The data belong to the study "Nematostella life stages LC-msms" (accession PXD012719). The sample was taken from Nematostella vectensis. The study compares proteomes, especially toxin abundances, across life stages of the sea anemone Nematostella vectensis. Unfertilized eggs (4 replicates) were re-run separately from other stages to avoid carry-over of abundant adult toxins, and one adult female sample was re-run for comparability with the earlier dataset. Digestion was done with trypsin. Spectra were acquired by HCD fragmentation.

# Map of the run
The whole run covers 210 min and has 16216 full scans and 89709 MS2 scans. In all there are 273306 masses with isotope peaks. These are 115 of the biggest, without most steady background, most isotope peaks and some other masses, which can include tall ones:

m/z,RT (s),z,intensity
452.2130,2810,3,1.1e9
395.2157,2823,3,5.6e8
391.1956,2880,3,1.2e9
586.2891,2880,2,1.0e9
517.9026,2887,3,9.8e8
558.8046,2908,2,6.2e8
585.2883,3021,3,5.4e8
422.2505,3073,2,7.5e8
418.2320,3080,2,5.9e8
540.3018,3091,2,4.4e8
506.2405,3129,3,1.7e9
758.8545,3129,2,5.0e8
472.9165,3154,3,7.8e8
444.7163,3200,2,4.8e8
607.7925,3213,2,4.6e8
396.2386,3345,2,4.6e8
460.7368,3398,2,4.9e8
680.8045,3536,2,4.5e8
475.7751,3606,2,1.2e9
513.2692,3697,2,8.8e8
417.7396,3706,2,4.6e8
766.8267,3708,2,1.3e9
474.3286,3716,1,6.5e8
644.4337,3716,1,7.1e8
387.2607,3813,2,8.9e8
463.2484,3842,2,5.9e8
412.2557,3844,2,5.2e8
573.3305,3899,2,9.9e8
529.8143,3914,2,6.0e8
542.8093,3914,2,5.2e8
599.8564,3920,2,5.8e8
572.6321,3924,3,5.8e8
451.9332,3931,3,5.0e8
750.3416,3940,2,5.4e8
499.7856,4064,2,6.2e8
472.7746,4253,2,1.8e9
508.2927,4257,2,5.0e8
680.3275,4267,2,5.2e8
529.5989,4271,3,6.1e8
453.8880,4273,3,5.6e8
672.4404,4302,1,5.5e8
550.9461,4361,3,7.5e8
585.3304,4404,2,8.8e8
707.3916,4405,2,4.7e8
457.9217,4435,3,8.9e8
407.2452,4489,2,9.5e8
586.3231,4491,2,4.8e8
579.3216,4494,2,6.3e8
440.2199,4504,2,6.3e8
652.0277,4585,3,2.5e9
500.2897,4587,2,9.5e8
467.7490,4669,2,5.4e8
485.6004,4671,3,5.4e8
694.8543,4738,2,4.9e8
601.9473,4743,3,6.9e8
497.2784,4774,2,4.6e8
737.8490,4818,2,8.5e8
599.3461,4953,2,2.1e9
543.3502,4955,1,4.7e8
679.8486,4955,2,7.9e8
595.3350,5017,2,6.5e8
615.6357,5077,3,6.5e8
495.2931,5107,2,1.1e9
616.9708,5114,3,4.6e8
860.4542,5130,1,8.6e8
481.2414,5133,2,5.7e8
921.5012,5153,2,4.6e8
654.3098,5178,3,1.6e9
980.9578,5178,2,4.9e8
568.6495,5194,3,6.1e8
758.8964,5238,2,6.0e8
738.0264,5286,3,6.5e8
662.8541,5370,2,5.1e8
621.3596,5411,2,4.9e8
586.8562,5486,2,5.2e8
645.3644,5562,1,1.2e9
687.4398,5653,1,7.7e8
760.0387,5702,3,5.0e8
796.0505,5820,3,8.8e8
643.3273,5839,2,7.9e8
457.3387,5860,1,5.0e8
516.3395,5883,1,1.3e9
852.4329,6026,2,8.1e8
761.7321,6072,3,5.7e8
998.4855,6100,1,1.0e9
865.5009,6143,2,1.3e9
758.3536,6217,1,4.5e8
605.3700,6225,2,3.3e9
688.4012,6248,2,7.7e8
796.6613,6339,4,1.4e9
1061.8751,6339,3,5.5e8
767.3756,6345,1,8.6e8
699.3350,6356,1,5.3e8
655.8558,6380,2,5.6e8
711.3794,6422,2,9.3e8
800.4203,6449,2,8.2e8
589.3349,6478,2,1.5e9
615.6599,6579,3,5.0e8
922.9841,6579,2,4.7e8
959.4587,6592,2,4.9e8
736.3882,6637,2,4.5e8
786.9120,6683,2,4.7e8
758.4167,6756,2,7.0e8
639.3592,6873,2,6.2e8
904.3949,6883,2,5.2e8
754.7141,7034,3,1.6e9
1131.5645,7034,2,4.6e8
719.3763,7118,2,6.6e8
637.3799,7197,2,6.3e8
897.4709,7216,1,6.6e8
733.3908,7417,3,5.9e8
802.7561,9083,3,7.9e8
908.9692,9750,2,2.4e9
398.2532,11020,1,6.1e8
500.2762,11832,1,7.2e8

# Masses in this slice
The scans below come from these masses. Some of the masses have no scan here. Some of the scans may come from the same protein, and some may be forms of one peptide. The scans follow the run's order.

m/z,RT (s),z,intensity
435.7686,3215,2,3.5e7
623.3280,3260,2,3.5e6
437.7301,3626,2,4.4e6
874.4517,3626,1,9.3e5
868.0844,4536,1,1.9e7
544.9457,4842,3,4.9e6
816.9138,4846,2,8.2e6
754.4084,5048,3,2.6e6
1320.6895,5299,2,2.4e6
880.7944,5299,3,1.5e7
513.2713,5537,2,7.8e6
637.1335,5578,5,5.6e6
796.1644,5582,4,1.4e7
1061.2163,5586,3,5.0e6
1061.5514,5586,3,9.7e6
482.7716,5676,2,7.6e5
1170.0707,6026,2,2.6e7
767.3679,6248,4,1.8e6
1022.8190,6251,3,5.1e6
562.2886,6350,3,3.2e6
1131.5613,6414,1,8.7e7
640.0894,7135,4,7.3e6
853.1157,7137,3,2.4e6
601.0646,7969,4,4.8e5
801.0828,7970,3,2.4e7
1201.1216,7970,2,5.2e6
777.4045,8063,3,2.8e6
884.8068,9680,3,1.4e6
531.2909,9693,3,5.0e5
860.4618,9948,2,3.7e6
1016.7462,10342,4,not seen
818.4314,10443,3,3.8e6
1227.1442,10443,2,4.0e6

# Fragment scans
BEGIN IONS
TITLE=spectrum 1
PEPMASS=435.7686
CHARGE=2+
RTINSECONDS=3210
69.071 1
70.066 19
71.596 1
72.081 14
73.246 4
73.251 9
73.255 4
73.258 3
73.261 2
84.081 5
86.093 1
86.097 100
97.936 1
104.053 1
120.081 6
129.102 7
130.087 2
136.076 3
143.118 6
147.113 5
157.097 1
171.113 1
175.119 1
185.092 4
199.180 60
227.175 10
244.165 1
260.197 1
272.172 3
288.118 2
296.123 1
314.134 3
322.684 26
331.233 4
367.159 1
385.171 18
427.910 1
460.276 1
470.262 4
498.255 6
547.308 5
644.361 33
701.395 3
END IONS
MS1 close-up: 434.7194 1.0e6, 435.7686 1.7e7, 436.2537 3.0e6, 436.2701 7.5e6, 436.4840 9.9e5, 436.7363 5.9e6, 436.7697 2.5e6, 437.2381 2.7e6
Plausible peptides:
* IIPSEAIK (0.99)
Protein: carbonyl reductase (NADPH) (NEMVEDRAFT_v1g238099, A7RGK5)
Peak labels: 147.11 = y1; 260.20 = y2; 331.23 = y3; 460.28 = y4; 547.31 = y5; 644.36 = y6; 322.68 = y6(2+); 227.18 = b2; 129.10 = y1-18; 130.09 = y1-17; 199.18 = a2; 157.10 = internal PS-28; 185.09 = internal PS; 288.12 = internal SEA; 296.12 = internal PSE-18; 314.13 = internal PSE; 385.17 = internal PSEA; 498.26 = internal PSEAI; 70.07 = Imm-P; 84.08 = Imm-K-17; 86.10 = Imm-L/I

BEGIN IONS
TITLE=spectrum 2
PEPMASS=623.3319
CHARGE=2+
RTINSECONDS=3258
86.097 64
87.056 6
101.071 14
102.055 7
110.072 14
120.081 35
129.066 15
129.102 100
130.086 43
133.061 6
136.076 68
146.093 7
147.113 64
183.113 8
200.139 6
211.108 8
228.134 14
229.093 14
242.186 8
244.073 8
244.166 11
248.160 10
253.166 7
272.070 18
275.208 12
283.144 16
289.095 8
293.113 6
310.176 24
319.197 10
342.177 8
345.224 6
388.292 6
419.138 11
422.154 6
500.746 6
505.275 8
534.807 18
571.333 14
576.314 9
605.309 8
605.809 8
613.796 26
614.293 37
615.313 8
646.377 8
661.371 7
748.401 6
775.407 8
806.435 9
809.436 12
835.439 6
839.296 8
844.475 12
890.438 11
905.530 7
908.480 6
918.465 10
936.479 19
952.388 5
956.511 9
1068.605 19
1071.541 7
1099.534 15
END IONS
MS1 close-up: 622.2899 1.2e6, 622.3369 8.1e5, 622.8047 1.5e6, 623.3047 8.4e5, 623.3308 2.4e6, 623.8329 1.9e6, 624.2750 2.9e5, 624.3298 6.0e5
Plausible peptides:
* LRDYLSSTYK (0.70)
* anything else (0.30)
Protein: carbonyl reductase (NADPH) (NEMVEDRAFT_v1g238099, A7RGK5), if the peptide is right
Peak labels: 147.11 = y1; 310.18 = y2; 661.37 = b5; 748.40 = b6; 835.44 = b7; 936.48 = b8; 1099.53 = b9; 129.10 = y1-18; 130.09 = y1-17; 253.17 = b2-17; 918.47 = b8-18; 908.48 = a8; 1071.54 = a9; 86.10 = Imm-L/I; 136.08 = Imm-Y

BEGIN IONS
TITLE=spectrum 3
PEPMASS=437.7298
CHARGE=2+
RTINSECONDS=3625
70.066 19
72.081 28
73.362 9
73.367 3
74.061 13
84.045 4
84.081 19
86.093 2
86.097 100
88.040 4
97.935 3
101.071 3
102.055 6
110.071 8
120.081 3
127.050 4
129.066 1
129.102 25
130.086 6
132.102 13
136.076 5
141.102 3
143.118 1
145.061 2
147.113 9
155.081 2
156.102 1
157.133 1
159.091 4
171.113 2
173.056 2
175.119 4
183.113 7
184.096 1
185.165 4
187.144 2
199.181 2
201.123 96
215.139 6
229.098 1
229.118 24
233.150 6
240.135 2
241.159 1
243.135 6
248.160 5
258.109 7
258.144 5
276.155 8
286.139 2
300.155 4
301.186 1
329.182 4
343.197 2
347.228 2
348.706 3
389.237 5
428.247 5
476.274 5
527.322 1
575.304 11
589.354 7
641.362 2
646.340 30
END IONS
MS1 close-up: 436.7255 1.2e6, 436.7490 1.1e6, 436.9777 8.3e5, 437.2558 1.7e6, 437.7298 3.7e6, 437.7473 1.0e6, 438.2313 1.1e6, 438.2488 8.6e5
Plausible peptides:
* DLAGEIEK (0.95)
Protein: Clathrin/coatomer adaptor adaptin-like N-terminal domain-containing protein (NEMVEDRAFT_v1g102295, A7S2T7)
Peak labels: 147.11 = y1; 276.16 = y2; 389.24 = y3; 575.30 = y5; 646.34 = y6; 229.12 = b2; 300.16 = b3; 129.10 = y1-18; 130.09 = y1-17; 258.14 = y2-18; 88.04 = a1; 201.12 = a2; 101.07 = internal AG-28; 129.07 = internal AG; 215.14 = internal EI-28; 243.14 = internal EI; 258.11 = internal AGE; 84.05 = Imm-E-18; 84.08 = Imm-K-17; 86.10 = Imm-L/I; 102.06 = Imm-E

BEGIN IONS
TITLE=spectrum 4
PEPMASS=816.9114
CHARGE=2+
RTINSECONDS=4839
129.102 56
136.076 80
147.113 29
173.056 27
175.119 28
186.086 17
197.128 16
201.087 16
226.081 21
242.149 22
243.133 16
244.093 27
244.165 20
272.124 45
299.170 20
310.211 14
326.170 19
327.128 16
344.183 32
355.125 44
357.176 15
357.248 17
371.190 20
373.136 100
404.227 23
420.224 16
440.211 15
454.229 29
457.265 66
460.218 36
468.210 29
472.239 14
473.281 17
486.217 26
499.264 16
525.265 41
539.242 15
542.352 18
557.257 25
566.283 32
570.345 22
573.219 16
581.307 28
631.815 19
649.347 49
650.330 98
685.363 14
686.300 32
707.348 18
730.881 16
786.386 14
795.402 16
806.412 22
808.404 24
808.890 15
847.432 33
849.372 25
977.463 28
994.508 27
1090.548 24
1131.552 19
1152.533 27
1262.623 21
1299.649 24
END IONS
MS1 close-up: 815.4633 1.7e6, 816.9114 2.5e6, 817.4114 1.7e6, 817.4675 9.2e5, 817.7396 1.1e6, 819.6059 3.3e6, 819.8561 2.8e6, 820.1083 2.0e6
Plausible peptides:
* LGYPAHFGQLEC(cam)LK (0.70)
* anything else (0.30)
Protein: Clathrin/coatomer adaptor adaptin-like N-terminal domain-containing protein (NEMVEDRAFT_v1g102295, A7S2T7), if the peptide is right
Peak labels: 147.11 = y1; 420.22 = y3; 847.43 = y7; 994.51 = y8; 1131.55 = y9; 566.28 = y9(2+); 1299.65 = y11; 650.33 = y11(2+); 786.39 = b7; 129.10 = y1-18; 977.46 = y8-17; 808.40 = prec-17(2+); 299.17 = internal GQL; 371.19 = internal QLE; 136.08 = Imm-Y

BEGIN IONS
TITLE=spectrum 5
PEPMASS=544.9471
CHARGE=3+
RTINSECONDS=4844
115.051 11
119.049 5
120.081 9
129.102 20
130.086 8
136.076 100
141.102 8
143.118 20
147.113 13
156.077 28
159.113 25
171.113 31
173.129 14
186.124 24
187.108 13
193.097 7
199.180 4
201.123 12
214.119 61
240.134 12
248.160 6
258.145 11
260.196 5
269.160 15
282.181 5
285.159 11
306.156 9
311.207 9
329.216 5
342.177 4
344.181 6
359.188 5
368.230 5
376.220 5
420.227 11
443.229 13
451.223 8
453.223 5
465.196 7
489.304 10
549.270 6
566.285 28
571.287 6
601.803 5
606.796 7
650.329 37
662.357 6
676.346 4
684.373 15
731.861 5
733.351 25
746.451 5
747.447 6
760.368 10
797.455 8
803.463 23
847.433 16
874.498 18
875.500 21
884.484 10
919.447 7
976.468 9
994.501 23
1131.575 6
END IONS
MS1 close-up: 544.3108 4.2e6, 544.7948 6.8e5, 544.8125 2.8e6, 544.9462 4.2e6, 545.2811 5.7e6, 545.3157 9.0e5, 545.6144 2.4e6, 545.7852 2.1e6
Plausible peptides:
* LGYPAHFGQLEC(cam)LK (0.99)
Protein: Clathrin/coatomer adaptor adaptin-like N-terminal domain-containing protein (NEMVEDRAFT_v1g102295, A7S2T7)
Peak labels: 147.11 = y1; 260.20 = y2; 420.23 = y3; 549.27 = y4; 662.36 = y5; 847.43 = y7; 994.50 = y8; 566.29 = y9(2+); 601.80 = y10(2+); 650.33 = y11(2+); 731.86 = y12(2+); 760.37 = y13(2+); 171.11 = b2; 129.10 = y1-18; 130.09 = y1-17; 143.12 = a2; 306.16 = internal PAH; 453.22 = internal PAHF; 120.08 = Imm-F; 136.08 = Imm-Y

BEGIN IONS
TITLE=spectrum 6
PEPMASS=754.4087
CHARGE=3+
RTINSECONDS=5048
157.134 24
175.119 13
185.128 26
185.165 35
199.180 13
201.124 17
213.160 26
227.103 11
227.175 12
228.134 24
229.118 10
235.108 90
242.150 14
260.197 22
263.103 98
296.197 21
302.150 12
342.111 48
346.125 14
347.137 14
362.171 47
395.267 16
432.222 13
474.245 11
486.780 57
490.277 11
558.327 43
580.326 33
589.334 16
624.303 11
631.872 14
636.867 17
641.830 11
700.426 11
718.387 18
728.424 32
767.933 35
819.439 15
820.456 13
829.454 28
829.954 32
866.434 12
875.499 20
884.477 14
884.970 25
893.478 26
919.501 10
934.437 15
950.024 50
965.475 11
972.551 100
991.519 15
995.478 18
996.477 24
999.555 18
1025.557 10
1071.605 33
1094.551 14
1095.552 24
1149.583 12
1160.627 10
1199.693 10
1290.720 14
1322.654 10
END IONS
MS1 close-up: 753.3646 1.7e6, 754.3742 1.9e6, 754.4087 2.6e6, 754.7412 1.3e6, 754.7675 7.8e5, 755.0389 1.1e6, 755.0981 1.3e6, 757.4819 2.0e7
Plausible peptides:
* DFVLQSEEIKPSDKGDVLIK isolated at M+1 (0.90)
Protein: Glutamine amidotransferase domain-containing protein (NEMVEDRAFT_v1g98072, A7RYV2)
Peak labels: 260.20 = y2; 1071.61 = y10; 1199.69 = y11; 829.45 = y15(2+); 893.48 = y16(2+); 950.02 = y17(2+); 999.56 = y18(2+); 263.10 = b2; 362.17 = b3; 820.46 = y15-18(2+); 884.48 = y16-18(2+); 884.97 = y16-17(2+); 235.11 = a2; 346.13 = internal SEE; 829.95 = y15(2+) M+1

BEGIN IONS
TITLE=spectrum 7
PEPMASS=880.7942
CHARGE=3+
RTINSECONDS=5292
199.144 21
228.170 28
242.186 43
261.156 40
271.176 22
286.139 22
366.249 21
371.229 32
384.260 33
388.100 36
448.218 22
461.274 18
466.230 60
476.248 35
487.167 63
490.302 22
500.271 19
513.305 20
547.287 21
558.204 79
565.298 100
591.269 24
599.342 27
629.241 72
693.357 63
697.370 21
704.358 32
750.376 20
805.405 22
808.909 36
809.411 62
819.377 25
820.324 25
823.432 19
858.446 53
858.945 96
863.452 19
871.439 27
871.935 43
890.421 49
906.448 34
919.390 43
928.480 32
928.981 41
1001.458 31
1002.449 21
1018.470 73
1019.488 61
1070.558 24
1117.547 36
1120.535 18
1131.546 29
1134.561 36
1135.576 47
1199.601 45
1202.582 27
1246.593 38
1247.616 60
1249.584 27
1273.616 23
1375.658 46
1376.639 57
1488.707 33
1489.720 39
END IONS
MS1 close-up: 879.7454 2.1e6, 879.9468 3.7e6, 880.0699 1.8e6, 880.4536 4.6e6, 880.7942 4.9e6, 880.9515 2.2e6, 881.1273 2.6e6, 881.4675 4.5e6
Plausible peptides:
* LKEEGLNPVFHQLDITSQESINK isolated at M+1 (0.90)
Protein: carbonyl reductase (NADPH) (NEMVEDRAFT_v1g238099, A7RGK5)
Peak labels: 261.16 = y2; 461.27 = y4; 805.41 = y7; 906.45 = y8; 1134.56 = y10; 928.48 = y16(2+); 1070.56 = y19(2+); 1199.60 = y21(2+); 242.19 = b2; 371.23 = b3; 500.27 = b4; 1117.55 = y10-17; 871.44 = y15-17(2+); 863.45 = b8-18; 858.95 = b15-17(2+); 871.94 = y15-17(2+) M+1; 928.98 = y16(2+) M+1

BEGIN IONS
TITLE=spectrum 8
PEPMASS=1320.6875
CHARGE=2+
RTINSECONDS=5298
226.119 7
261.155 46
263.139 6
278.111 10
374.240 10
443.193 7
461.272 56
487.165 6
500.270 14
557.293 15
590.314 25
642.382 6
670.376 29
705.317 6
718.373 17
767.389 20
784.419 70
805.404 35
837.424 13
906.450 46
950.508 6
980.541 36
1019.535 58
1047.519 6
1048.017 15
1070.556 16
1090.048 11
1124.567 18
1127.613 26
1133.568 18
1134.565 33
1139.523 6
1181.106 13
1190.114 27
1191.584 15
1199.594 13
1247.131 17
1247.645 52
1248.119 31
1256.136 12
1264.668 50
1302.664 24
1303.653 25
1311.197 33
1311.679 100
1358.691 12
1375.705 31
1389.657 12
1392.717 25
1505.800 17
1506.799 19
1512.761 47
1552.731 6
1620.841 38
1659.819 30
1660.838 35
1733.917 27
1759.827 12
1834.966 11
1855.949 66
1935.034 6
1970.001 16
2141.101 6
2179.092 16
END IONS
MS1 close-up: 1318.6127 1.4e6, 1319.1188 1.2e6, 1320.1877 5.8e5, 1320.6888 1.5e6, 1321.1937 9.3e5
Plausible peptides:
* LKEEGLNPVFHQLDITSQESINK isolated at M+1 (0.98)
Protein: carbonyl reductase (NADPH) (NEMVEDRAFT_v1g238099, A7RGK5)
Peak labels: 261.16 = y2; 374.24 = y3; 461.27 = y4; 590.31 = y5; 718.37 = y6; 805.40 = y7; 906.45 = y8; 1019.54 = y9; 1134.57 = y10; 1247.65 = y11; 1375.71 = y12; 1512.76 = y13; 1659.82 = y14; 1855.95 = y16; 1970.00 = y17; 1070.56 = y19(2+); 1199.59 = y21(2+); 500.27 = b4; 557.29 = b5; 670.38 = b6; 784.42 = b7; 980.54 = b9; 1127.61 = b10; 1264.67 = b11; 1392.72 = b12; 1505.80 = b13; 1620.84 = b14; 1733.92 = b15; 1834.97 = b16; 2179.09 = b19; 1090.05 = b19(2+); 1133.57 = b20(2+); 1190.11 = b21(2+); 1247.13 = b22(2+); 1358.69 = y12-17; 767.39 = b7-17; 1124.57 = b20-18(2+); 1181.11 = b21-18(2+); 642.38 = a6; 1311.68 = prec-17(2+); 1506.80 = b13 M+1

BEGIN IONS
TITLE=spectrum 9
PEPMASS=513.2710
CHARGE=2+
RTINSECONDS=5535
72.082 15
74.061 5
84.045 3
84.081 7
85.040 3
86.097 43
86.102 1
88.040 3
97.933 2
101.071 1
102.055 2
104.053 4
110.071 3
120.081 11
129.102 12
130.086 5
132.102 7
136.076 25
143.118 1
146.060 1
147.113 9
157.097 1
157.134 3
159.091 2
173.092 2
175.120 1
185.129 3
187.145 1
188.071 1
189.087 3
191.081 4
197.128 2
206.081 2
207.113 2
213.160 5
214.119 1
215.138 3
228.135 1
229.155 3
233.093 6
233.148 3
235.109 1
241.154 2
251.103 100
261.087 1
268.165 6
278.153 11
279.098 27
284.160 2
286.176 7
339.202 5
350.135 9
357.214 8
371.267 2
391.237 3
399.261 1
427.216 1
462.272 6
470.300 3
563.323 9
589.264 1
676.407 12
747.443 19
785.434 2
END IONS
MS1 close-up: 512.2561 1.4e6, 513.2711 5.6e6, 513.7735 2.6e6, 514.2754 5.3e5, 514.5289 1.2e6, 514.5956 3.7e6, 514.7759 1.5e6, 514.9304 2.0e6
Plausible peptides:
* DYALTAIMK (0.99)
Protein: Clathrin/coatomer adaptor adaptin-like N-terminal domain-containing protein (NEMVEDRAFT_v1g102295, A7S2T7)
Peak labels: 147.11 = y1; 278.15 = y2; 391.24 = y3; 462.27 = y4; 563.32 = y5; 676.41 = y6; 747.44 = y7; 279.10 = b2; 350.14 = b3; 129.10 = y1-18; 130.09 = y1-17; 261.09 = b2-18; 88.04 = a1; 251.10 = a2; 157.13 = internal AL-28; 173.09 = internal TA; 185.13 = internal AL; 187.15 = internal LT-28; 197.13 = internal LT-18; 207.11 = internal YA-28; 215.14 = internal LT; 235.11 = internal YA; 268.17 = internal ALT-18; 286.18 = internal ALT; 357.21 = internal ALTA; 399.26 = internal LTAI; 74.06 = Imm-T; 84.08 = Imm-K-17; 86.10 = Imm-L/I; 104.05 = Imm-M; 136.08 = Imm-Y

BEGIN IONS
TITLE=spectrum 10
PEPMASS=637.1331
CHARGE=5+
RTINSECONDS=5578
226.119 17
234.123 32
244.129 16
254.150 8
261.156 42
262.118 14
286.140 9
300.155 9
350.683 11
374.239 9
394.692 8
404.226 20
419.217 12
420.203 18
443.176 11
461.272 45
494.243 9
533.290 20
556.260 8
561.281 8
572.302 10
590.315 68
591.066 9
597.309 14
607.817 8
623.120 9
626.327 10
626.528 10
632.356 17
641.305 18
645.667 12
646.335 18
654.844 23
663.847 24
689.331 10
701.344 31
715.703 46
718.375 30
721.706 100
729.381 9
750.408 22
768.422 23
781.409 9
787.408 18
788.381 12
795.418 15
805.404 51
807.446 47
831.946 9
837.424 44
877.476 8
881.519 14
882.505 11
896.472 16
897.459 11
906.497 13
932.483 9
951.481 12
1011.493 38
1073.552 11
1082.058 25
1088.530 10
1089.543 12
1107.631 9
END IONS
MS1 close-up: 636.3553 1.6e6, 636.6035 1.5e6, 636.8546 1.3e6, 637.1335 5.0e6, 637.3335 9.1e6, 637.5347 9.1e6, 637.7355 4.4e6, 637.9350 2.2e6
Plausible peptides:
* EAVDKLKEEGLNPVFHQLDITSQESINK (0.90)
Protein: carbonyl reductase (NADPH) (NEMVEDRAFT_v1g238099, A7RGK5)
Peak labels: 261.16 = y2; 374.24 = y3; 461.27 = y4; 590.32 = y5; 718.38 = y6; 805.40 = y7; 300.16 = b3; 663.85 = b12(2+); 645.67 = b17(3+); 1082.06 = b19(2+); 721.71 = b19(3+); 244.13 = y2-17; 572.30 = y5-18; 701.34 = y6-17; 350.68 = y6-18(2+); 788.38 = y7-17; 394.69 = y7-17(2+); 896.47 = b8-17; 654.84 = b12-18(2+); 1073.55 = b19-17(2+); 286.14 = internal AVD

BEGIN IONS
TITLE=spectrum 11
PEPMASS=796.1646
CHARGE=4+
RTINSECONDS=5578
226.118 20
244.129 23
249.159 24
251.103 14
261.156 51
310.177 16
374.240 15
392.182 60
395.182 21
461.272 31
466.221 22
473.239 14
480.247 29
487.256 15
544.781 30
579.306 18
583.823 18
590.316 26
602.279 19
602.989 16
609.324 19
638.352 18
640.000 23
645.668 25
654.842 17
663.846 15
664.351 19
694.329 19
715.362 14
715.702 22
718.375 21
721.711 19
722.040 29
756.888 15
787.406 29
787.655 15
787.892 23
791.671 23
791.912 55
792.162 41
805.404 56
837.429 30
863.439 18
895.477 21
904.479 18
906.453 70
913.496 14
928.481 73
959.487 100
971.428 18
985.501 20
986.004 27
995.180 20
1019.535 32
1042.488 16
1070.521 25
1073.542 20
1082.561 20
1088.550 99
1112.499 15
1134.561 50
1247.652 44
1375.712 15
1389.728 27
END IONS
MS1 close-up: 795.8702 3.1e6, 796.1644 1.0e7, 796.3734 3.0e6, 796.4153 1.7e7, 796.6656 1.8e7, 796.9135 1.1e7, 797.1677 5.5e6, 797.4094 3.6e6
The same neutral mass as scan 10, at another charge and at about the same time. Shared peaks include that scan's b17(3+), b19(3+), y2, y3, y4, y5, y6 and y7.
Plausible peptides:
* EAVDKLKEEGLNPVFHQLDITSQESINK (0.99)
Protein: carbonyl reductase (NADPH) (NEMVEDRAFT_v1g238099, A7RGK5)
Peak labels: 261.16 = y2; 374.24 = y3; 461.27 = y4; 590.32 = y5; 718.38 = y6; 805.40 = y7; 906.45 = y8; 1019.54 = y9; 1134.56 = y10; 1247.65 = y11; 1375.71 = y12; 756.89 = y13(2+); 928.48 = y16(2+); 985.50 = y17(2+); 913.50 = b8; 663.85 = b12(2+); 602.99 = b16(3+); 645.67 = b17(3+); 721.71 = b19(3+); 244.13 = y2-17; 787.41 = y7-18; 638.35 = b6-18; 895.48 = b8-18; 654.84 = b12-18(2+); 959.49 = b17-17(2+); 1073.54 = b19-17(2+); 791.67 = prec-18(4+); 791.91 = prec-17(4+); 664.35 = b12(2+) M+1; 722.04 = b19(3+) M+1; 792.16 = prec-17(4+) M+1; 986.00 = y17(2+) M+1

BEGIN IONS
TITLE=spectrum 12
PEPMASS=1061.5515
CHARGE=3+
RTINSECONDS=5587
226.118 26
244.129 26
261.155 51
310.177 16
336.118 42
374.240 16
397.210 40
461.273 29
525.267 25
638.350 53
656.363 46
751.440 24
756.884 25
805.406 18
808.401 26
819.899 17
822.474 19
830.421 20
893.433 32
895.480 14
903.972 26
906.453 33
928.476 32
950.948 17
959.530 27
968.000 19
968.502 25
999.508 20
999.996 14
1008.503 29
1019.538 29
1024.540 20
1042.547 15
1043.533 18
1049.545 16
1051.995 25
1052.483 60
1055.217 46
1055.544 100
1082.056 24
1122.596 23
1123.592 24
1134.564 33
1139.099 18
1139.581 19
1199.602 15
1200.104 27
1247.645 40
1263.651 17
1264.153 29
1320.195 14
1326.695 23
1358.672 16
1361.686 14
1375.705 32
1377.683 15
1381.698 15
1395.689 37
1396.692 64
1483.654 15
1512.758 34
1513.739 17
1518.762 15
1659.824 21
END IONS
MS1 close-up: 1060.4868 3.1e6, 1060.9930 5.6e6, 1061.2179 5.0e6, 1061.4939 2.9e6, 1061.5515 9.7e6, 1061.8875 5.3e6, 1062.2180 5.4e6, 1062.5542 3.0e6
Plausible peptides:
* EAVDKLKEEGLNPVFHQLDITSQESINK isolated at M+1 (0.99)
Protein: carbonyl reductase (NADPH) (NEMVEDRAFT_v1g238099, A7RGK5)
Peak labels: 261.16 = y2; 374.24 = y3; 461.27 = y4; 805.41 = y7; 906.45 = y8; 1019.54 = y9; 1134.56 = y10; 1247.65 = y11; 1375.71 = y12; 1512.76 = y13; 756.88 = y13(2+); 1659.82 = y14; 830.42 = y14(2+); 928.48 = y16(2+); 1199.60 = y21(2+); 1263.65 = y22(2+); 1320.20 = y23(2+); 656.36 = b6; 1042.55 = b9; 1326.70 = b12; 903.97 = b16(2+); 968.00 = b17(2+); 1024.54 = b18(2+); 1082.06 = b19(2+); 244.13 = y2-17; 1358.67 = y12-17; 525.27 = b5-18; 638.35 = b6-18; 895.48 = b8-18; 1395.69 = b25-18(2+); 1055.22 = prec-18(3+); 1055.54 = prec-17(3+); 968.50 = b17(2+) M+1; 1200.10 = y21(2+) M+1; 1264.15 = y22(2+) M+1

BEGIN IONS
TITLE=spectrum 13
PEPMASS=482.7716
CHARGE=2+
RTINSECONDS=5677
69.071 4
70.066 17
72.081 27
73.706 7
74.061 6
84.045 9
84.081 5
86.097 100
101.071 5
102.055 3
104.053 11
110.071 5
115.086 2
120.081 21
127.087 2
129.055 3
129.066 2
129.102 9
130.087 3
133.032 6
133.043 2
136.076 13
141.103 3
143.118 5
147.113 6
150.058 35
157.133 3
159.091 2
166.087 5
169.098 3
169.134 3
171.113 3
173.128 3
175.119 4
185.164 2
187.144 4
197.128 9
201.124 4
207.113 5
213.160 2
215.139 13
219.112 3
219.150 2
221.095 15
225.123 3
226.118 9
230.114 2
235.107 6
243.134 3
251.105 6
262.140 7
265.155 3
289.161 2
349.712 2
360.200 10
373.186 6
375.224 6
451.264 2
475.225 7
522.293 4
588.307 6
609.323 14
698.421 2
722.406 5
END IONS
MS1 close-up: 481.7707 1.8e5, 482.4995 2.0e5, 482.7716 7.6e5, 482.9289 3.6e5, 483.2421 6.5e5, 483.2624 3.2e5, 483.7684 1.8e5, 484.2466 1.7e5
Plausible peptides:
* ELISFLDK (0.95)
Protein: Clathrin/coatomer adaptor adaptin-like N-terminal domain-containing protein (NEMVEDRAFT_v1g102295, A7S2T7)
Peak labels: 147.11 = y1; 262.14 = y2; 375.22 = y3; 522.29 = y4; 609.32 = y5; 722.41 = y6; 243.13 = b2; 129.10 = y1-18; 130.09 = y1-17; 225.12 = b2-18; 102.06 = a1; 215.14 = a2; 84.05 = Imm-E-18; 84.08 = Imm-K-17; 86.10 = Imm-L/I; 120.08 = Imm-F

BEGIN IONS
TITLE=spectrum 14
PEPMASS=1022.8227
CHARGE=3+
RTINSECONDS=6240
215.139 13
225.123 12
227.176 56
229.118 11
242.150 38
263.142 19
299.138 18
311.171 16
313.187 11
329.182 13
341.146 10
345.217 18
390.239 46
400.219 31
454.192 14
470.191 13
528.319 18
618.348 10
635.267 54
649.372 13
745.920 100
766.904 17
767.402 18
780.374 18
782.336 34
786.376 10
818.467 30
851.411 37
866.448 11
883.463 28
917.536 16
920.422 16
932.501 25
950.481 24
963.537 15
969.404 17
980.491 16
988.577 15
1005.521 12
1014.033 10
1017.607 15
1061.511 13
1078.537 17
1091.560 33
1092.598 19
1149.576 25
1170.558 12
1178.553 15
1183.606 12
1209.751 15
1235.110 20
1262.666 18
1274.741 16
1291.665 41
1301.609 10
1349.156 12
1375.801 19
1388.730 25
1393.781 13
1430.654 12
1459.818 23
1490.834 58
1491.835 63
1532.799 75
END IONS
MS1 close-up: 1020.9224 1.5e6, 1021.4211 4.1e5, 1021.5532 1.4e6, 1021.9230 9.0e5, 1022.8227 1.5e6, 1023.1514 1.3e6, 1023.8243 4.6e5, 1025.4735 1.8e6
Plausible peptides:
* ILGKDDEETSEQMNDVLAQVATNTETSK (0.90)
Protein: Clathrin/coatomer adaptor adaptin-like N-terminal domain-containing protein (NEMVEDRAFT_v1g102295, A7S2T7)
Peak labels: 780.37 = y7; 851.41 = y8; 950.48 = y9; 1078.54 = y10; 1149.58 = y11; 1262.67 = y12; 227.18 = b2; 1061.51 = y10-17

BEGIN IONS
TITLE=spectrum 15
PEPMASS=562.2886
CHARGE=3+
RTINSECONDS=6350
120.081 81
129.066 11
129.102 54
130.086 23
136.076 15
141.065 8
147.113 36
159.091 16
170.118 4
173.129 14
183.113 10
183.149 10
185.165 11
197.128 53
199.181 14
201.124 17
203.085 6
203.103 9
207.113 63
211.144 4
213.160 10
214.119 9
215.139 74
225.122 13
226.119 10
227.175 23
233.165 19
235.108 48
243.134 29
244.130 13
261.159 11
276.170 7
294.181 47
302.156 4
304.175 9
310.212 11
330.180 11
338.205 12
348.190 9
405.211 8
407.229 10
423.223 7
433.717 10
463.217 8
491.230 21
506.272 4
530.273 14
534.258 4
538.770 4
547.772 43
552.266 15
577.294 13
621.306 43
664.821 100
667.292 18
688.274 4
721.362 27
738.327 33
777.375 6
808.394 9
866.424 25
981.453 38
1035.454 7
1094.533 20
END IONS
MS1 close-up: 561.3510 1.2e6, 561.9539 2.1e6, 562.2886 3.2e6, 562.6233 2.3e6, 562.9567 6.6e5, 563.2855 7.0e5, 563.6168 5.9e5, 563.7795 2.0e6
Plausible peptides:
* ELISFLDKADEEFK isolated at M+1 (0.99)
Protein: Clathrin/coatomer adaptor adaptin-like N-terminal domain-containing protein (NEMVEDRAFT_v1g102295, A7S2T7)
Peak labels: 147.11 = y1; 294.18 = y2; 423.22 = y3; 552.27 = y4; 667.29 = y5; 738.33 = y6; 866.42 = y7; 433.72 = y7(2+); 981.45 = y8; 491.23 = y8(2+); 1094.53 = y9; 547.77 = y9(2+); 621.31 = y10(2+); 664.82 = y11(2+); 721.36 = y12(2+); 243.13 = b2; 129.10 = y1-18; 130.09 = y1-17; 276.17 = y2-18; 405.21 = y3-18; 534.26 = y4-18; 538.77 = y9-18(2+); 225.12 = b2-18; 338.21 = b3-18; 215.14 = a2; 173.13 = internal IS-28; 183.11 = internal IS-18; 199.18 = internal LI-28; 201.12 = internal IS; 207.11 = internal SF-28; 227.18 = internal LI; 233.17 = internal FL-28; 235.11 = internal SF; 244.13 = internal DK; 261.16 = internal FL; 330.18 = internal ISF-18; 348.19 = internal ISF; 463.22 = internal SFLD; 120.08 = Imm-F

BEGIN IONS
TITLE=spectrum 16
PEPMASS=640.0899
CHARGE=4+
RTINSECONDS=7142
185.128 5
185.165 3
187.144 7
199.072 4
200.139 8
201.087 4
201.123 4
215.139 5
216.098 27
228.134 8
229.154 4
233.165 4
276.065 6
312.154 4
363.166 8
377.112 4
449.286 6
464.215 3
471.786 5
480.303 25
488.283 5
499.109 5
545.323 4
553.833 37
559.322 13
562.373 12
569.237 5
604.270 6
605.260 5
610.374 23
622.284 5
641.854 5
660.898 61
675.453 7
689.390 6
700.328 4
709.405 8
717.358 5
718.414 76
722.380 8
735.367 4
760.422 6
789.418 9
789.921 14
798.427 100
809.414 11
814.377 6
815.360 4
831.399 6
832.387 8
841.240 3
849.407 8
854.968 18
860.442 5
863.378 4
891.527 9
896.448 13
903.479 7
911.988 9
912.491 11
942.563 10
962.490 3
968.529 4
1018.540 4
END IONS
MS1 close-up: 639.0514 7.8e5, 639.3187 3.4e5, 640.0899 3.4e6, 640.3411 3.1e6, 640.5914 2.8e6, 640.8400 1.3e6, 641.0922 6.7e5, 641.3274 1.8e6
Plausible peptides:
* TNFTGTLNIC(cam)DTLFPLLRPHAR (0.99)
Protein: carbonyl reductase (NADPH) (NEMVEDRAFT_v1g238099, A7RGK5)
Peak labels: 480.30 = y8(2+); 553.83 = y9(2+); 610.37 = y10(2+); 660.90 = y11(2+); 718.41 = y12(2+); 798.43 = y13(2+); 854.97 = y14(2+); 911.99 = y15(2+); 968.53 = y16(2+); 216.10 = b2; 363.17 = b3; 464.22 = b4; 622.28 = b6; 735.37 = b7; 849.41 = b8; 962.49 = b9; 942.56 = y8-17; 471.79 = y8-17(2+); 545.32 = y9-17(2+); 709.41 = y12-18(2+); 789.42 = y13-18(2+); 789.92 = y13-17(2+); 903.48 = y15-17(2+); 199.07 = b2-17; 604.27 = b6-18; 605.26 = b6-17; 717.36 = b7-18; 831.40 = b8-18; 832.39 = b8-17; 187.14 = internal TL-28; 200.14 = internal LN-28; 215.14 = internal TL; 228.13 = internal LN; 276.07 = internal C(cam)D; 377.11 = internal C(cam)DT; 912.49 = y15(2+) M+1

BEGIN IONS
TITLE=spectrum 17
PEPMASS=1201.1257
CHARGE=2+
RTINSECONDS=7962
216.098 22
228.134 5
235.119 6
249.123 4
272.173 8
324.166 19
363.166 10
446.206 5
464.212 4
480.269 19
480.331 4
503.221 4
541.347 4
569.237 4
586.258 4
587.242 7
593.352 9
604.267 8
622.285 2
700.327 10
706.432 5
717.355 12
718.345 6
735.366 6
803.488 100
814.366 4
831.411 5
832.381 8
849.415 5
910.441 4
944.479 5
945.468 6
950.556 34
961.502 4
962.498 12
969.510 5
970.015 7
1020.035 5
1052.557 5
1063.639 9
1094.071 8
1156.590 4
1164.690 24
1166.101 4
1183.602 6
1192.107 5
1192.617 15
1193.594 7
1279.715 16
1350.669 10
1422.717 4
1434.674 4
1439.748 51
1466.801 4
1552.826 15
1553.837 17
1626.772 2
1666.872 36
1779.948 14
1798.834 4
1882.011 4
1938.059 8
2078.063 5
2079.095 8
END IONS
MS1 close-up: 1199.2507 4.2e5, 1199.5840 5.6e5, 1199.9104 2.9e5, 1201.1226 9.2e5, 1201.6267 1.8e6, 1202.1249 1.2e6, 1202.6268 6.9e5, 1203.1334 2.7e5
Compared with scan 16, this peptide measures about 156.09 Da lighter. Shared peaks include that scan's b2, b3, b4, b6, b7, b8 and b9.
Plausible peptides:
* TNFTGTLNIC(cam)DTLFPLLRPHA (0.99)
Protein: carbonyl reductase (NADPH) (NEMVEDRAFT_v1g238099, A7RGK5)
Peak labels: 324.17 = y3; 480.27 = y4; 593.35 = y5; 706.43 = y6; 803.49 = y7; 950.56 = y8; 1063.64 = y9; 1164.69 = y10; 1279.72 = y11; 1439.75 = y12; 1552.83 = y13; 1666.87 = y14; 1779.95 = y15; 969.51 = y17(2+); 1020.04 = y18(2+); 216.10 = b2; 363.17 = b3; 464.21 = b4; 622.29 = b6; 735.37 = b7; 849.42 = b8; 962.50 = b9; 2078.06 = b18; 1156.59 = b20(2+); 1422.72 = y12-17; 446.21 = b4-18; 503.22 = b5-18; 604.27 = b6-18; 717.36 = b7-18; 718.35 = b7-17; 831.41 = b8-18; 832.38 = b8-17; 944.48 = b9-18; 945.47 = b9-17; 1434.67 = b13-17; 1192.11 = prec-18(2+); 1192.62 = prec-17(2+); 228.13 = internal LN; 235.12 = internal PH; 249.12 = internal FT; 480.33 = internal PLLR; 970.02 = y17(2+) M+1; 1553.84 = y13 M+1

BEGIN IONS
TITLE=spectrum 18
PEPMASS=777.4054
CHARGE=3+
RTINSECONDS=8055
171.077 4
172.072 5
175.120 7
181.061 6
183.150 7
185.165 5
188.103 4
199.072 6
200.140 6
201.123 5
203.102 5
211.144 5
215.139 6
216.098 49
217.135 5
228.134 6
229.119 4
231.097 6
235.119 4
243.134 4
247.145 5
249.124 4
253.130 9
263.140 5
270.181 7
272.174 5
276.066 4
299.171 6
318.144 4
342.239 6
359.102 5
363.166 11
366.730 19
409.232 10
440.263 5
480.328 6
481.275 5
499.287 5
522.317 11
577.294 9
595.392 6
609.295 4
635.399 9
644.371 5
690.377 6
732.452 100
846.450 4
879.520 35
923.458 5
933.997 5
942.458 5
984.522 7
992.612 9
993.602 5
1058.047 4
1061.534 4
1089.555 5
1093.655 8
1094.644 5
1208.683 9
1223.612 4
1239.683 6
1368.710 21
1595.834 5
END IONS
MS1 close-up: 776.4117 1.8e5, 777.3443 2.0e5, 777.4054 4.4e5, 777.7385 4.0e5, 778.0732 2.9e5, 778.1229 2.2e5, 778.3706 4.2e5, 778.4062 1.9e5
Compared with scan 17, this peptide measures about 71.04 Da lighter. Recurring here: that scan's b2 and b3. Shifted by that mass: scan 17's y3 to 253.13 (y2 here), y4 to 409.23 (y3 here), y5 to 522.32 (y4 here), y6 to 635.40 (y5 here), y7 to 732.45 (y6 here).
Plausible peptides:
* TNFTGTLNIC(cam)DTLFPLLRPH (0.99)
Protein: carbonyl reductase (NADPH) (NEMVEDRAFT_v1g238099, A7RGK5)
Peak labels: 253.13 = y2; 409.23 = y3; 522.32 = y4; 635.40 = y5; 732.45 = y6; 366.73 = y6(2+); 879.52 = y7; 440.26 = y7(2+); 992.61 = y8; 1093.66 = y9; 1208.68 = y10; 1368.71 = y11; 1595.83 = y13; 934.00 = y16(2+); 984.52 = y17(2+); 216.10 = b2; 363.17 = b3; 235.12 = y2-18; 846.45 = y14-17(2+); 199.07 = b2-17; 188.10 = a2; 183.15 = internal PL-28; 200.14 = internal LN-28; 211.14 = internal PL; 215.14 = internal TL; 228.13 = internal LN; 249.12 = internal FT; 276.07 = internal C(cam)D; 480.33 = internal PLLR

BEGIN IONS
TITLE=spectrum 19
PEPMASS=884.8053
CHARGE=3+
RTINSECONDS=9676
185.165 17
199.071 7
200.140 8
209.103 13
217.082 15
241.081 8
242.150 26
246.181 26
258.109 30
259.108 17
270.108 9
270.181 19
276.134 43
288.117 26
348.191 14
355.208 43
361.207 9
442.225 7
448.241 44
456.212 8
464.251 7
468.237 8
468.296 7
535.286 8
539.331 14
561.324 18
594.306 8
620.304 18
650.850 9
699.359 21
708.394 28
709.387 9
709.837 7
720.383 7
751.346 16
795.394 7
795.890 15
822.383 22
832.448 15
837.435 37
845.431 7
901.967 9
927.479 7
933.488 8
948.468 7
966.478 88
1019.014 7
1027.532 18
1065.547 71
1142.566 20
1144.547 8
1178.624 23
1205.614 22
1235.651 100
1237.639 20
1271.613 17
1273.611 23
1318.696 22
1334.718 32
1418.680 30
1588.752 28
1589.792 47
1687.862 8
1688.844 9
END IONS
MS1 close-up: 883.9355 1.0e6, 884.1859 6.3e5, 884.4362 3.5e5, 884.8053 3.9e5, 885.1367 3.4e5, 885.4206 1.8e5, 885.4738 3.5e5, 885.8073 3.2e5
Plausible peptides:
* AKFTSPSLTQSGLVGLVEEFISDVK (0.99)
Protein: carbonyl reductase (NADPH) (NEMVEDRAFT_v1g238099, A7RGK5)
Peak labels: 246.18 = y2; 361.21 = y3; 448.24 = y4; 561.32 = y5; 708.39 = y6; 837.44 = y7; 966.48 = y8; 1065.55 = y9; 1178.62 = y10; 1235.65 = y11; 1334.72 = y12; 200.14 = b2; 535.29 = b5; 832.45 = b8; 1205.61 = b12; 1318.70 = b13; 709.39 = b14(2+); 948.47 = y8-18; 594.31 = b12-18(2+); 650.85 = b13-18(2+); 270.18 = internal GLV; 348.19 = internal FIS; 464.25 = internal KFTS

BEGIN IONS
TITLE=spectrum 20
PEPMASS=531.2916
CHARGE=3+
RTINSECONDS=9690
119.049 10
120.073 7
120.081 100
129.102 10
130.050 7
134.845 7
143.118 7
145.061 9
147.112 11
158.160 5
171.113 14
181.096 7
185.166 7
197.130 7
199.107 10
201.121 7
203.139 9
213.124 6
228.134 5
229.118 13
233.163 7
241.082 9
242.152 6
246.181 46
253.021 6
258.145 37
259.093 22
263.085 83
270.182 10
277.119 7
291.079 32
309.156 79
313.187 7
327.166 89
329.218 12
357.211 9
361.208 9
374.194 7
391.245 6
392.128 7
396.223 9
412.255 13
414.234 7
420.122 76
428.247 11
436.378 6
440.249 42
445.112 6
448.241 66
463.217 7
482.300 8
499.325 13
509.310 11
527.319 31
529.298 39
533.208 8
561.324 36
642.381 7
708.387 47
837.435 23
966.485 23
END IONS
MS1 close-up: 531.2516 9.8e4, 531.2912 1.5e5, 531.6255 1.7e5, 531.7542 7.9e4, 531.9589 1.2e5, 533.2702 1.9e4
Compared with scan 19, this peptide measures about 1060.54 Da lighter. Shared peaks include that scan's y2, y3, y4, y5, y6, y7 and y8.
Plausible peptides:
* SGLVGLVEEFISDVK (0.99)
Protein: carbonyl reductase (NADPH) (NEMVEDRAFT_v1g238099, A7RGK5)
Peak labels: 147.11 = y1; 246.18 = y2; 361.21 = y3; 448.24 = y4; 561.32 = y5; 708.39 = y6; 837.44 = y7; 966.49 = y8; 145.06 = b2; 258.15 = b3; 357.21 = b4; 414.23 = b5; 527.32 = b6; 129.10 = y1-18; 396.22 = b5-18; 509.31 = b6-18; 329.22 = a4; 499.33 = a6; 270.18 = internal GLV; 463.22 = internal FISD; 120.08 = Imm-F

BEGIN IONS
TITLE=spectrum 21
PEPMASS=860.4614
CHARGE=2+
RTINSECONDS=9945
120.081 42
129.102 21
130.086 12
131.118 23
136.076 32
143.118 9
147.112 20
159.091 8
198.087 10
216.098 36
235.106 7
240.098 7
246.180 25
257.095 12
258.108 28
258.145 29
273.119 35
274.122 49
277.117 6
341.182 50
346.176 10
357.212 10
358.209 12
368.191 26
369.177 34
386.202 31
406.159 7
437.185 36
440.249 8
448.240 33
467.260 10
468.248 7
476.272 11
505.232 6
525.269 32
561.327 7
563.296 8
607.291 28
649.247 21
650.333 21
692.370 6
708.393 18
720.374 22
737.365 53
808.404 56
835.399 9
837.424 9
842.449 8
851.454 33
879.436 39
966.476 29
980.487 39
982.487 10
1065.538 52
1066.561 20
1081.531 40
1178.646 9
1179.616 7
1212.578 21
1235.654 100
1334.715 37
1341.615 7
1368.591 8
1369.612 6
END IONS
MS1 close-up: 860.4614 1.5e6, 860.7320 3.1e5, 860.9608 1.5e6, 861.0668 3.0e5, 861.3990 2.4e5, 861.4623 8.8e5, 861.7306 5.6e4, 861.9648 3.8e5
Relative to scan 20, this peptide measures about 128.06 Da heavier. The peaks in common include that scan's y1, y2, y4, y5, y6, y7 and y8. Shifted by that mass: scan 20's b2 to 273.12 (b3 here), b3 to 386.20 (b4 here).
Plausible peptides:
* QSGLVGLVEEFISDVK (0.99)
Protein: carbonyl reductase (NADPH) (NEMVEDRAFT_v1g238099, A7RGK5)
Peak labels: 147.11 = y1; 246.18 = y2; 448.24 = y4; 561.33 = y5; 708.39 = y6; 837.42 = y7; 966.48 = y8; 1065.54 = y9; 1178.65 = y10; 1235.65 = y11; 1334.72 = y12; 216.10 = b2; 273.12 = b3; 386.20 = b4; 129.10 = y1-18; 130.09 = y1-17; 198.09 = b2-18; 368.19 = b4-18; 369.18 = b4-17; 467.26 = b5-18; 468.25 = b5-17; 525.27 = b6-17; 358.21 = a4; 851.45 = prec-18(2+); 258.15 = internal SGL; 277.12 = internal EF; 357.21 = internal SGLV; 406.16 = internal EEF; 505.23 = internal VEEF; 120.08 = Imm-F

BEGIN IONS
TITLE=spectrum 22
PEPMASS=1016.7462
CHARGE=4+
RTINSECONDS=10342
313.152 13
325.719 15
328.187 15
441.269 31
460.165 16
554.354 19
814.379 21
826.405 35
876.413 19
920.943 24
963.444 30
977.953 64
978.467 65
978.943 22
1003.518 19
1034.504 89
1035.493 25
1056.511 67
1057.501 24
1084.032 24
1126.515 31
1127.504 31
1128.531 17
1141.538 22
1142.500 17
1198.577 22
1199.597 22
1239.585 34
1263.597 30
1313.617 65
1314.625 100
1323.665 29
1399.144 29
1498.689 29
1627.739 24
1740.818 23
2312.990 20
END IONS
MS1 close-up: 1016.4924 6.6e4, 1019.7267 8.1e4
Plausible peptides:
* LLVDIEEDEPLGITENDVLDVLEC(cam)VLYSSHSTSTTR isolated at M+2 (0.75)
* LLVDIEEDEPLGITEN(deam)DVLDVLEC(cam)VLYSSHSTSTTR isolated at M+1 (0.15)
Protein: Clathrin/coatomer adaptor adaptin-like N-terminal domain-containing protein (NEMVEDRAFT_v1g102295, A7S2T7)
Peak labels (top candidate): 876.41 = y8; 963.44 = y9; 1126.52 = y10; 1239.59 = y11; 1498.69 = y13; 1627.74 = y14; 814.38 = y14(2+); 1740.82 = y15; 977.95 = y17(2+); 1034.50 = y18(2+); 1084.03 = y19(2+); 1141.54 = y20(2+); 1198.58 = y21(2+); 1313.62 = y23(2+); 441.27 = b4; 554.35 = b5; 1056.51 = b9; 1323.67 = b12; 328.19 = internal LVD; 460.17 = internal TEND

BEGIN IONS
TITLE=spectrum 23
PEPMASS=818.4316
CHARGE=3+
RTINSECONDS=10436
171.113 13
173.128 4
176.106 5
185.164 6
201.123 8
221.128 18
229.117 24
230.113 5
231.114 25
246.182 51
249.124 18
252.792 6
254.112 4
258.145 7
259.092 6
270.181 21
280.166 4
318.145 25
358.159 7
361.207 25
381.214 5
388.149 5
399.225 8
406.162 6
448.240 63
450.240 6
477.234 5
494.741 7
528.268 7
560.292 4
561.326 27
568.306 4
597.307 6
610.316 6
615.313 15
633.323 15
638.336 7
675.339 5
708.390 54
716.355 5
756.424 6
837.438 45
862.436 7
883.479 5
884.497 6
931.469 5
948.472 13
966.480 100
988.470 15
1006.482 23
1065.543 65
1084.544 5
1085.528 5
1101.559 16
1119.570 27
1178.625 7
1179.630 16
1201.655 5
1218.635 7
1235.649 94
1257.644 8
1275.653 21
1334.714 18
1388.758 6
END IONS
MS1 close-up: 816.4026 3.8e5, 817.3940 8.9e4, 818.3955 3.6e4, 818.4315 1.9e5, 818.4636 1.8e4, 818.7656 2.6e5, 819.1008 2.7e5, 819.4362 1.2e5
Relative to scan 19, the neutral mass is about 199.12 Da lighter. The peaks in common include that scan's y5, y6, y7, y8, y9, y10, y11 and y12. Shifted by that mass: scan 19's b8 to 633.32 (b6 here), b12 to 1006.48 (b10 here), b13 to 1119.57 (b11 here).
Plausible peptides:
* FTSPSLTQSGLVGLVEEFISDVK (0.99)
Protein: carbonyl reductase (NADPH) (NEMVEDRAFT_v1g238099, A7RGK5)
Peak labels: 246.18 = y2; 361.21 = y3; 448.24 = y4; 561.33 = y5; 708.39 = y6; 837.44 = y7; 966.48 = y8; 1065.54 = y9; 1178.63 = y10; 1235.65 = y11; 1334.71 = y12; 249.12 = b2; 633.32 = b6; 862.44 = b8; 1006.48 = b10; 1119.57 = b11; 1218.64 = b12; 1275.65 = b13; 1388.76 = b14; 948.47 = y8-18; 231.11 = b2-18; 318.15 = b3-18; 615.31 = b6-18; 716.36 = b7-18; 988.47 = b10-18; 1101.56 = b11-18; 1257.64 = b13-18; 221.13 = a2; 171.11 = internal GL; 173.13 = internal SL-28; 201.12 = internal SL; 229.12 = internal VE; 230.11 = internal TQ; 258.15 = internal SGL; 259.09 = internal EE; 270.18 = internal GLV; 358.16 = internal VEE; 388.15 = internal EEF-18; 399.23 = internal PSLT; 406.16 = internal EEF; 477.23 = internal EFIS

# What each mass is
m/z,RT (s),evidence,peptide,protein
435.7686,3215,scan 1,IIPSEAIK,carbonyl reductase (NADPH) (A7RGK5)
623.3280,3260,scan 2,LRDYLSSTYK (uncertain),"carbonyl reductase (NADPH) (A7RGK5), if the peptide is right"
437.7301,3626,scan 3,DLAGEIEK,Clathrin/coatomer adaptor adaptin-like N-terminal domain-containing protein (A7S2T7)
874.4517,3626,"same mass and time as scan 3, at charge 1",DLAGEIEK,Clathrin/coatomer adaptor adaptin-like N-terminal domain-containing protein (A7S2T7)
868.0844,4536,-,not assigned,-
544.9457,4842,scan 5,LGYPAHFGQLEC(cam)LK,Clathrin/coatomer adaptor adaptin-like N-terminal domain-containing protein (A7S2T7)
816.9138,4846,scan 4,LGYPAHFGQLEC(cam)LK (uncertain),"Clathrin/coatomer adaptor adaptin-like N-terminal domain-containing protein (A7S2T7), if the peptide is right"
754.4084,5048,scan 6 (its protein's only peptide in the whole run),DFVLQSEEIKPSDKGDVLIK isolated at M+1,Glutamine amidotransferase domain-containing protein (A7RYV2) (rests on one peptide)
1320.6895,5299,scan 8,LKEEGLNPVFHQLDITSQESINK isolated at M+1,carbonyl reductase (NADPH) (A7RGK5)
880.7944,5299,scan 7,LKEEGLNPVFHQLDITSQESINK isolated at M+1,carbonyl reductase (NADPH) (A7RGK5)
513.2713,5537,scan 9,DYALTAIMK,Clathrin/coatomer adaptor adaptin-like N-terminal domain-containing protein (A7S2T7)
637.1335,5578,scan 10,EAVDKLKEEGLNPVFHQLDITSQESINK,carbonyl reductase (NADPH) (A7RGK5)
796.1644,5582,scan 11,EAVDKLKEEGLNPVFHQLDITSQESINK,carbonyl reductase (NADPH) (A7RGK5)
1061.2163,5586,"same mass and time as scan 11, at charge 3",EAVDKLKEEGLNPVFHQLDITSQESINK,carbonyl reductase (NADPH) (A7RGK5)
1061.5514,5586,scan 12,EAVDKLKEEGLNPVFHQLDITSQESINK isolated at M+1,carbonyl reductase (NADPH) (A7RGK5)
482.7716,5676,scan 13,ELISFLDK,Clathrin/coatomer adaptor adaptin-like N-terminal domain-containing protein (A7S2T7)
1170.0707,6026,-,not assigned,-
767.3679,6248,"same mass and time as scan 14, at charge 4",ILGKDDEETSEQMNDVLAQVATNTETSK,Clathrin/coatomer adaptor adaptin-like N-terminal domain-containing protein (A7S2T7)
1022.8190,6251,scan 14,ILGKDDEETSEQMNDVLAQVATNTETSK,Clathrin/coatomer adaptor adaptin-like N-terminal domain-containing protein (A7S2T7)
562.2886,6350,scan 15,ELISFLDKADEEFK isolated at M+1,Clathrin/coatomer adaptor adaptin-like N-terminal domain-containing protein (A7S2T7)
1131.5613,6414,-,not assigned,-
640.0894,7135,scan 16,TNFTGTLNIC(cam)DTLFPLLRPHAR,carbonyl reductase (NADPH) (A7RGK5)
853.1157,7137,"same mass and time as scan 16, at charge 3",TNFTGTLNIC(cam)DTLFPLLRPHAR,carbonyl reductase (NADPH) (A7RGK5)
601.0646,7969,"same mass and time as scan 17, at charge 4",TNFTGTLNIC(cam)DTLFPLLRPHA,carbonyl reductase (NADPH) (A7RGK5)
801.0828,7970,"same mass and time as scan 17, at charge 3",TNFTGTLNIC(cam)DTLFPLLRPHA,carbonyl reductase (NADPH) (A7RGK5)
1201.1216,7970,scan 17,TNFTGTLNIC(cam)DTLFPLLRPHA,carbonyl reductase (NADPH) (A7RGK5)
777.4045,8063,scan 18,TNFTGTLNIC(cam)DTLFPLLRPH,carbonyl reductase (NADPH) (A7RGK5)
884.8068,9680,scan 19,AKFTSPSLTQSGLVGLVEEFISDVK,carbonyl reductase (NADPH) (A7RGK5)
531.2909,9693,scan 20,SGLVGLVEEFISDVK,carbonyl reductase (NADPH) (A7RGK5)
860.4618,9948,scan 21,QSGLVGLVEEFISDVK,carbonyl reductase (NADPH) (A7RGK5)
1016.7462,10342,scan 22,LLVDIEEDEPLGITENDVLDVLEC(cam)VLYSSHSTSTTR isolated at M+2 (uncertain),Clathrin/coatomer adaptor adaptin-like N-terminal domain-containing protein (A7S2T7)
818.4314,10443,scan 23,FTSPSLTQSGLVGLVEEFISDVK,carbonyl reductase (NADPH) (A7RGK5)
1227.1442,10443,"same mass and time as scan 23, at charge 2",FTSPSLTQSGLVGLVEEFISDVK,carbonyl reductase (NADPH) (A7RGK5)

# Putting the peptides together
- Scans 1, 7, 8, 10, 11, 12, 16, 17, 18, 19, 20, 21 and 23: 10 peptides of carbonyl reductase (NADPH) (NEMVEDRAFT_v1g238099, A7RGK5). These scans cover residues 46-73, 114-135 and 148-180 of its 275 residues. Scan 2 may belong here too.
- Scans 3, 5, 9, 13, 14, 15 and 22: 7 peptides of Clathrin/coatomer adaptor adaptin-like N-terminal domain-containing protein (NEMVEDRAFT_v1g102295, A7S2T7). These scans cover residues 59-72, 137-144, 255-282, 384-397 and 487-531 of its 617 residues. Scan 4 may belong here too.